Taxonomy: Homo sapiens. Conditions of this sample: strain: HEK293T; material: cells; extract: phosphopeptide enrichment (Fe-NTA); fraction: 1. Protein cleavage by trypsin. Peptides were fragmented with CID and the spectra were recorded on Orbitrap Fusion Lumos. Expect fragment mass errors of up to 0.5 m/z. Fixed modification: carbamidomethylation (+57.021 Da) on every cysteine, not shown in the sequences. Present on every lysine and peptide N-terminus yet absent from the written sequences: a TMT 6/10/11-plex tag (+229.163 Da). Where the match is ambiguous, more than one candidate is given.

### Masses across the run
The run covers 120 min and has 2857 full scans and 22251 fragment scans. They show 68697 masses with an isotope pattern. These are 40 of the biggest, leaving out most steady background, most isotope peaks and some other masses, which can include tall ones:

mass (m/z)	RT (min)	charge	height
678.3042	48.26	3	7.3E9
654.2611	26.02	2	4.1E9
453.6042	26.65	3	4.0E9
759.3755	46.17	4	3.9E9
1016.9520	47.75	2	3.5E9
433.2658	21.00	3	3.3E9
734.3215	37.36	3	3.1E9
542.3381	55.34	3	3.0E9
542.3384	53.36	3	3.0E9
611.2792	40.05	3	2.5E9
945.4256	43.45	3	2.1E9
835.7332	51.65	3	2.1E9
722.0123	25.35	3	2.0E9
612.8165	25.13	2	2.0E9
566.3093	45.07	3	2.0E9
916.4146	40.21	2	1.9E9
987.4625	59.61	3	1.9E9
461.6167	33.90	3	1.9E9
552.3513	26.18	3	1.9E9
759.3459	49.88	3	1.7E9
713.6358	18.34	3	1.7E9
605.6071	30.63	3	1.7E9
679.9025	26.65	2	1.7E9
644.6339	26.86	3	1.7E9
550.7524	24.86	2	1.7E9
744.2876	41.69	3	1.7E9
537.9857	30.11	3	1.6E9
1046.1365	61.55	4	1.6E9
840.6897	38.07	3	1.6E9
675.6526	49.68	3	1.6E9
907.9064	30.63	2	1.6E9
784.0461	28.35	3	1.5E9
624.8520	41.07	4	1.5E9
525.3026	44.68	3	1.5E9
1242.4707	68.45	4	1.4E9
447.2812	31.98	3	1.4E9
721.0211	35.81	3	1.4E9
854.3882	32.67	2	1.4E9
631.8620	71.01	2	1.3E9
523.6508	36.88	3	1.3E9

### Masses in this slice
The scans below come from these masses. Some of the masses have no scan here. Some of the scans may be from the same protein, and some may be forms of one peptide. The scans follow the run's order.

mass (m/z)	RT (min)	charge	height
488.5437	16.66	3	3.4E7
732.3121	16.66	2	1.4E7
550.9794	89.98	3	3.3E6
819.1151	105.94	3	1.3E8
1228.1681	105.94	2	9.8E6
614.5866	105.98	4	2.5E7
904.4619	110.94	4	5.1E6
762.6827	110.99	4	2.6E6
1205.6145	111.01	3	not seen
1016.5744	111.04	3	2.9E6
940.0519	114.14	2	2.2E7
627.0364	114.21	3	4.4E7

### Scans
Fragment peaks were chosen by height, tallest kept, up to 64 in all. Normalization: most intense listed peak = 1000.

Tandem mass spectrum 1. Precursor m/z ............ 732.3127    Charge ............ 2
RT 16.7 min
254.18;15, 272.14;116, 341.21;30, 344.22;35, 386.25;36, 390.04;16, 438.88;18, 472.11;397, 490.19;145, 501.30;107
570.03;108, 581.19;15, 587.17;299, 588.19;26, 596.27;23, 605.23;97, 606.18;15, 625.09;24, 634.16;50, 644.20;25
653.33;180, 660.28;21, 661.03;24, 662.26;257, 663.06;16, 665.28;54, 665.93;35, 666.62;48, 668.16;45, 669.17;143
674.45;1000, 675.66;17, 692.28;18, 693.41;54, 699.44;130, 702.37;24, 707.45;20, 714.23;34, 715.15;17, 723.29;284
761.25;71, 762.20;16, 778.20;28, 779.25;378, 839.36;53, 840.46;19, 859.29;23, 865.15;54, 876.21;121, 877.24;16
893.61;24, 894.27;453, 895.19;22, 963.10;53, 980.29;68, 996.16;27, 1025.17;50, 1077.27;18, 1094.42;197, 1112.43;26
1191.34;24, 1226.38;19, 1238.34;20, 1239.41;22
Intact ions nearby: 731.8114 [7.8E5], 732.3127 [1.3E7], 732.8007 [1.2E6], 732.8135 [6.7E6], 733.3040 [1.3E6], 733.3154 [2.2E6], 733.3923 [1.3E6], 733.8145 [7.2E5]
Assigned peaks: {"y_2": 272.14, "y_3-H3PO4": 341.21, "b_1": 386.25, "y_4-H3PO4": 472.11, "b_2": 501.30, "y_4": 570.03, "y_5-H3PO4": 587.17, "y_5-H3PO4 13C": 588.19, "b_8-H3PO4++": 596.27, "y_5-NH3": 668.16, "parent-H2O++": 723.29, "b_4-H2O": 761.25, "b_4": 779.25, "y_7-H3PO4": 865.15, "b_5-H2O": 876.21, "b_5": 894.27, "b_5 13C": 895.19, "y_7": 963.10, "y_8-H3PO4": 980.29, "b_6": 1025.17, "b_7-H3PO4": 1094.42, "b_8-H3PO4": 1191.34}
Match: RDYDDMS[Phospho]PR
P(correct): 0.98
From: Heterogeneous nuclear ribonucleoprotein K (HNRNPK, P61978)

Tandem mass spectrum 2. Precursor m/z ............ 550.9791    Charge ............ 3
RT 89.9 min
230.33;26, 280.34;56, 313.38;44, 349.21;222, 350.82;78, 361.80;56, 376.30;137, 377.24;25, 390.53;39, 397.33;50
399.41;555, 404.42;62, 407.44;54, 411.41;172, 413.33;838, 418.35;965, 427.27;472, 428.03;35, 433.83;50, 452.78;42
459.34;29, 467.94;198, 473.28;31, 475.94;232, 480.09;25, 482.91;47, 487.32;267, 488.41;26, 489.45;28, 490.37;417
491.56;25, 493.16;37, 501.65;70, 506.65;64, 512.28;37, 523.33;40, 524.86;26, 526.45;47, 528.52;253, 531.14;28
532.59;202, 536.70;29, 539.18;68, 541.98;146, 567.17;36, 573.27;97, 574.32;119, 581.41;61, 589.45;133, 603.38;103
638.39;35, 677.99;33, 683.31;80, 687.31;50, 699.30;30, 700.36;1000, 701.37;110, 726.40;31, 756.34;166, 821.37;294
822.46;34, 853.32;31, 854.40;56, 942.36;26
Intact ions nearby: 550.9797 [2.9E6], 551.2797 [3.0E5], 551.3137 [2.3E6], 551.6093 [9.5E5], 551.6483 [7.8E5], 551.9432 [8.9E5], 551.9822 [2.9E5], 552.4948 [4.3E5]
Assigned peaks: {"y_1": 376.30, "y_1 13C": 377.24, "y_5++": 399.41, "b_7-H3PO4++": 427.27, "y_6-H3PO4++": 433.83, "a_3": 459.34, "y_2-NH3": 473.28, "b_8-H3PO4++": 475.94, "y_6++": 482.91, "b_3": 487.32, "b_3 13C": 488.41, "y_2": 490.37, "y_2 13C": 491.56, "b_8++": 524.86, "b_9-H3PO4++": 532.59, "b_4": 574.32, "b_10-H3PO4++": 589.45, "y_3": 603.38, "b_10++": 638.39, "y_4": 700.36, "y_4 13C": 701.37, "b_6-H3PO4": 756.34, "b_6": 854.40}
Match: GSLSLS[Phospho]PPLNK
P(correct): 0.99
From: Intraflagellar transport protein 22 homolog (IFT22, Q9H7X7)

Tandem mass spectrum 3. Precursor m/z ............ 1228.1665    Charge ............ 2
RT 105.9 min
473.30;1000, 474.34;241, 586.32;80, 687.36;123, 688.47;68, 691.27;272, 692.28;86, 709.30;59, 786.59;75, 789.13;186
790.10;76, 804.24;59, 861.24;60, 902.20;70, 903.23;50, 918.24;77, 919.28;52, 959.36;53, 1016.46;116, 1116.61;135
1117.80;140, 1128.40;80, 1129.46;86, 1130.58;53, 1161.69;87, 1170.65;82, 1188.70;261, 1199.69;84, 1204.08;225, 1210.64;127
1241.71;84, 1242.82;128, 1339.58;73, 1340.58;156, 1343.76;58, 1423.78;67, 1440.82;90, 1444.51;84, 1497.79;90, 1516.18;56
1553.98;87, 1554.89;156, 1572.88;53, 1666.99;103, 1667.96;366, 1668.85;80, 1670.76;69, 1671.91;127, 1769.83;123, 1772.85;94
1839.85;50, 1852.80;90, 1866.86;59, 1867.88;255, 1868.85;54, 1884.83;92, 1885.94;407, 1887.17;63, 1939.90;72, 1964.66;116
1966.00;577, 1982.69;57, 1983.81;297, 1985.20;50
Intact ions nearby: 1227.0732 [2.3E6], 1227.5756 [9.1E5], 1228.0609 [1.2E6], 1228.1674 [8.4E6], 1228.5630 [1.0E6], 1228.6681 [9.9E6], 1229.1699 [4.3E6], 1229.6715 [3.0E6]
Assigned peaks: {"y_2": 473.30, "y_2 13C": 474.34, "y_3": 586.32, "y_4": 687.36, "y_4 13C": 688.47, "b_5-H3PO4": 691.27, "b_5-H3PO4 13C": 692.28, "y_5": 786.59, "b_5": 789.13, "b_5 13C": 790.10, "b_6-H3PO4": 804.24, "b_7-H3PO4": 861.24, "b_6": 902.20, "b_6 13C": 903.23, "b_7": 959.36, "b_8": 1016.46, "y_8": 1116.61, "b_10-H3PO4": 1128.40, "b_11-H3PO4": 1241.71, "b_11": 1339.58, "y_13": 1553.98, "y_14": 1666.99, "b_15-H3PO4": 1670.76, "b_16-NH3": 1852.80, "b_17-NH3": 1966.00, "y_17-NH3": 1985.20}
Match: GS[Phospho]YGDLGGPIITTQVTIPK
P(correct): 0.99
From: Heterogeneous nuclear ribonucleoprotein K (HNRNPK, P61978)

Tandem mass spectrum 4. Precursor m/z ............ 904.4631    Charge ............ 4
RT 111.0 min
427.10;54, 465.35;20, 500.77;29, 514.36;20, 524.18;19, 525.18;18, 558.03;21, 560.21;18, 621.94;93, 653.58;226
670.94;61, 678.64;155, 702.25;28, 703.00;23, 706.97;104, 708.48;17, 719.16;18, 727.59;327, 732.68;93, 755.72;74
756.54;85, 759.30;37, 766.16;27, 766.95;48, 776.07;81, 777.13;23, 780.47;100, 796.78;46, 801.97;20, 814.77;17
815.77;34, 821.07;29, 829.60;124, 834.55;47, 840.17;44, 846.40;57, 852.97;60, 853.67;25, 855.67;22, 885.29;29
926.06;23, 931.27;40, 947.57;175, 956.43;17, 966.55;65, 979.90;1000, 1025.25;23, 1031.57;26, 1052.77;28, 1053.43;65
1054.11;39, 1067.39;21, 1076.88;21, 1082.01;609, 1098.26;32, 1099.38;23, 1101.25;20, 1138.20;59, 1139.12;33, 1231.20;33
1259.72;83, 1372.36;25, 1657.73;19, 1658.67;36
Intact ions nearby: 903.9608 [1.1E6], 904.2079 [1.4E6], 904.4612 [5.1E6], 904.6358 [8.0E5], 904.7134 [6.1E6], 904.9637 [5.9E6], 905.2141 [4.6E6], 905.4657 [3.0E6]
Assigned peaks: {"b_13-H3PO4++ or b_4": 621.94, "y_19+++": 653.58, "b_14-H3PO4++ or b_6-H3PO4": 678.64, "b_15-H3PO4++": 706.97, "b_14++": 727.59, "y_14++": 732.68, "b_6": 776.07, "b_6 13C": 777.13, "y_7-NH3 or b_16-H3PO4++": 780.47, "y_16++": 852.97, "y_18++": 931.27, "y_19++": 979.90, "y_21++": 1082.01, "y_22++": 1138.20}
Match: AGS[Phospho]PPGPPGAGGQLGFPGVLQGPQDGVIDLTVGHR
P(correct): 0.90
From: Sine oculis-binding protein homolog (SOBP, A7XYQ1)

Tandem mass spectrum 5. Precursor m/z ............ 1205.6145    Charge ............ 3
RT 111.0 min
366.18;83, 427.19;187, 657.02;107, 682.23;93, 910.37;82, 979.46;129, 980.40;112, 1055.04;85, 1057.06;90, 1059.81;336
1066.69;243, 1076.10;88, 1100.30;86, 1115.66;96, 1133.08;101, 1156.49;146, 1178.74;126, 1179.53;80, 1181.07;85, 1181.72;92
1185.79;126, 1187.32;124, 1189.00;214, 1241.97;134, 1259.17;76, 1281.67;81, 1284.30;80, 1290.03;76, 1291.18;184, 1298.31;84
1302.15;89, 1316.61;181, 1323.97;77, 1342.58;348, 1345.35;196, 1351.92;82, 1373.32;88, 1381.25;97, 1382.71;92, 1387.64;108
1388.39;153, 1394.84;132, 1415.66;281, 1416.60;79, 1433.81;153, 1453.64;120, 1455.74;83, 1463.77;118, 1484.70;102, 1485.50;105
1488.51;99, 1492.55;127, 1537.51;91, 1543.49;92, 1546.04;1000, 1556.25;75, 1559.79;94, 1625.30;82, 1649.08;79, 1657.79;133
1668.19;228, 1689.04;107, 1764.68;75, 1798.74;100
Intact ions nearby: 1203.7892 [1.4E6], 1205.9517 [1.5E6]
Assigned peaks: {"b_3-H3PO4": 427.19, "y_6": 682.23, "y_8": 910.37, "y_19++": 979.46, "y_10": 1066.69, "y_11": 1181.72, "y_25++": 1259.17, "b_14": 1453.64, "y_14": 1463.77, "y_31-H2O++": 1488.51, "y_32++": 1546.04, "b_16-H3PO4": 1559.79, "y_34-H2O++": 1649.08, "b_16 or y_34++": 1657.79}
Match: AGS[Phospho]PPGPPGAGGQLGFPGVLQGPQDGVIDLTVGHR
P(correct): 0.90
From: Sine oculis-binding protein homolog (SOBP, A7XYQ1)

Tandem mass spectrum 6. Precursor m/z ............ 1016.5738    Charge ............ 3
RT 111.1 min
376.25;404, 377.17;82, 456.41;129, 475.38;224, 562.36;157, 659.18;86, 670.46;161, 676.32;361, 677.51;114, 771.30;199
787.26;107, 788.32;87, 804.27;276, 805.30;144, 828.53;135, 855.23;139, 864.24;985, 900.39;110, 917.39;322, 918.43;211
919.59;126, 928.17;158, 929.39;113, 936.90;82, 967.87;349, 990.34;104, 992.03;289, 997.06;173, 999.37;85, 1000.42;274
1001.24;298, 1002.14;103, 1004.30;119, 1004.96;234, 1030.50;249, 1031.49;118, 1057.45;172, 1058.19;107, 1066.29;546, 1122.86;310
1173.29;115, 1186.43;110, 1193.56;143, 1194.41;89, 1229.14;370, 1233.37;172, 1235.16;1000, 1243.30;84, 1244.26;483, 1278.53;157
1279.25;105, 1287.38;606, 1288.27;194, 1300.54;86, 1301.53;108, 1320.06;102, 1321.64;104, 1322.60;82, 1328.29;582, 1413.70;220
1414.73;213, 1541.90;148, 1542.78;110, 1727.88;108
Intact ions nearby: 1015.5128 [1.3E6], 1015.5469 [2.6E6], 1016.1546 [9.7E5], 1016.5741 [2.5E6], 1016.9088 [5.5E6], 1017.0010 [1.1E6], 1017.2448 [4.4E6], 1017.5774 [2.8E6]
Assigned peaks: {"y_1": 376.25, "y_1 13C": 377.17, "b_2": 456.41, "y_2": 475.38, "y_3": 562.36, "y_4-NH3": 659.18, "b_4": 670.46, "y_4": 676.32, "y_4 13C": 677.51, "b_5 or b_12++": 771.30, "y_5-NH3": 787.26, "y_5": 804.27, "y_5 13C": 805.30, "b_13++ or b_6": 828.53, "b_14++": 864.24, "y_6-NH3": 900.39, "y_6": 917.39, "y_6 13C": 918.43, "b_15++": 928.17, "b_16-H2O++": 1000.42, "y_7": 1030.50, "y_7 13C": 1031.49, "b_8": 1057.45, "b_17++": 1066.29, "b_18++": 1122.86, "b_19++": 1186.43, "y_8": 1193.56, "y_8 13C": 1194.41, "b_21++": 1287.38, "b_10": 1300.54, "y_9": 1321.64, "y_9 13C": 1322.60, "b_11": 1413.70, "b_11 13C": 1414.73, "b_12": 1541.90, "b_12 13C": 1542.78}
Match: IITITGTQDQIQNAQYLLQNSVK
P(correct): 0.99
From: Heterogeneous nuclear ribonucleoprotein K (HNRNPK, P61978)

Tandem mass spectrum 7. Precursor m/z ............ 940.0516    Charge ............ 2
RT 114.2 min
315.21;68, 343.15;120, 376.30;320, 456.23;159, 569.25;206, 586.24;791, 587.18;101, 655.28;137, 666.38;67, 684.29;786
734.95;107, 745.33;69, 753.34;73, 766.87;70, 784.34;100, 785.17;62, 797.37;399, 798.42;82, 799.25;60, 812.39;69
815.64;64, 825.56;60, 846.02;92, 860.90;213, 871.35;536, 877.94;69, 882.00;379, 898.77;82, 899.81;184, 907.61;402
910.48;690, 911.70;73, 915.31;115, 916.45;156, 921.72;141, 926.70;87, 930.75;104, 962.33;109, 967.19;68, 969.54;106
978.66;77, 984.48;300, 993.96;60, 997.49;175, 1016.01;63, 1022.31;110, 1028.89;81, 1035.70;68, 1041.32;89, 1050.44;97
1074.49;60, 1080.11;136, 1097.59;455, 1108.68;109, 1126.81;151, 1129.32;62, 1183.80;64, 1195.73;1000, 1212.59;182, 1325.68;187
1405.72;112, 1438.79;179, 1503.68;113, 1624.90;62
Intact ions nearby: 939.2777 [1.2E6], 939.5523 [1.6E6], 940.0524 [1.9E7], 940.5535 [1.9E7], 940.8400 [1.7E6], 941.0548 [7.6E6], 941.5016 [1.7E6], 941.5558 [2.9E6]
Assigned peaks: {"a_1": 315.21, "b_1": 343.15, "y_1": 376.30, "b_2": 456.23, "b_3": 569.25, "y_3": 586.24, "y_3 13C": 587.18, "y_4-H3PO4": 655.28, "b_4-H2O": 666.38, "b_4": 684.29, "y_4": 753.34, "y_5-H3PO4": 784.34, "y_5-H3PO4 13C": 785.17, "b_5": 797.37, "b_5 13C": 798.42, "y_6-H3PO4": 871.35, "b_6": 910.48, "parent-H2O++": 930.75, "a_7 or y_6": 969.54, "y_7-H3PO4": 984.48, "b_7": 997.49, "y_8-H3PO4": 1097.59, "b_9-H3PO4 or y_8": 1195.73, "y_9-H3PO4": 1212.59, "y_10-H3PO4": 1325.68, "b_11-H3PO4": 1405.72, "y_11-H3PO4": 1438.79, "b_11": 1503.68}
Match: IILDLISES[Phospho]PIK
P(correct): 0.99
From: Heterogeneous nuclear ribonucleoprotein K (HNRNPK, P61978)

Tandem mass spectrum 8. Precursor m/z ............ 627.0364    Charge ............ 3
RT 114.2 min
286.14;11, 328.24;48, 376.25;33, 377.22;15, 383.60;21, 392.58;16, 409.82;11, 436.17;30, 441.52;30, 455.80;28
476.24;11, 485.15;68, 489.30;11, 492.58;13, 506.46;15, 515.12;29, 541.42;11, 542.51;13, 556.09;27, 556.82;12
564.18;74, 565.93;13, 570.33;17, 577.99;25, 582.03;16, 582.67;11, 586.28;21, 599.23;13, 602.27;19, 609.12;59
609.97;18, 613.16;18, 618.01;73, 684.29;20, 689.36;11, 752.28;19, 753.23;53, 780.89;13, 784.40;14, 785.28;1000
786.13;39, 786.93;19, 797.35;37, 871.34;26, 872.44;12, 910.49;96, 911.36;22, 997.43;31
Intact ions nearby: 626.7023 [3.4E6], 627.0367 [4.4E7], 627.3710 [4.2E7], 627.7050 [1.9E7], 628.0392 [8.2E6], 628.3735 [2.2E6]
The same neutral mass as scan 7, in a different charge state and at about the same time. The peaks in common include scan 7's b_5, b_6, b_7, y_1, y_3 and y_4.
Assigned peaks: {"y_4-H3PO4++": 328.24, "y_1": 376.25, "y_6-H3PO4++": 436.17, "y_5++": 441.52, "b_6++": 455.80, "y_6++": 485.15, "y_3": 586.28, "y_4": 753.23, "b_5": 797.35, "y_6-H3PO4": 871.34, "y_6-H3PO4 13C": 872.44, "b_6": 910.49, "b_6 13C": 911.36, "b_7": 997.43}
Match: IILDLISES[Phospho]PIK
P(correct): 0.99
From: Heterogeneous nuclear ribonucleoprotein K (HNRNPK, P61978)

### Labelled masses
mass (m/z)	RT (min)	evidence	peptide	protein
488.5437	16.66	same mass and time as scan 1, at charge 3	RDYDDMS[Phospho]PR	HNRNPK
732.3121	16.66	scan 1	RDYDDMS[Phospho]PR	HNRNPK
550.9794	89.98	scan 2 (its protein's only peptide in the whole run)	GSLSLS[Phospho]PPLNK	IFT22 (rests on one peptide)
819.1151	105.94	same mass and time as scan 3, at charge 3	GS[Phospho]YGDLGGPIITTQVTIPK	HNRNPK
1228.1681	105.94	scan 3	GS[Phospho]YGDLGGPIITTQVTIPK	HNRNPK
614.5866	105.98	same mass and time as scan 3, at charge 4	GS[Phospho]YGDLGGPIITTQVTIPK	HNRNPK
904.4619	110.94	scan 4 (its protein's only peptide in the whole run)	AGS[Phospho]PPGPPGAGGQLGFPGVLQGPQDGVIDLTVGHR	SOBP (rests on one peptide)
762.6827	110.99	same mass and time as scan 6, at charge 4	IITITGTQDQIQNAQYLLQNSVK	HNRNPK
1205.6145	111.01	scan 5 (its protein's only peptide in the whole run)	AGS[Phospho]PPGPPGAGGQLGFPGVLQGPQDGVIDLTVGHR	SOBP (rests on one peptide)
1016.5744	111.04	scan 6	IITITGTQDQIQNAQYLLQNSVK	HNRNPK
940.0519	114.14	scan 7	IILDLISES[Phospho]PIK	HNRNPK
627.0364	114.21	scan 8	IILDLISES[Phospho]PIK	HNRNPK

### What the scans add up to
- Scans 1, 3, 6, 7 and 8: 4 peptides of Heterogeneous nuclear ribonucleoprotein K (HNRNPK, P61978). These scans cover residues 208-219, 278-286, 378-396 and 434-456 of its 463 residues.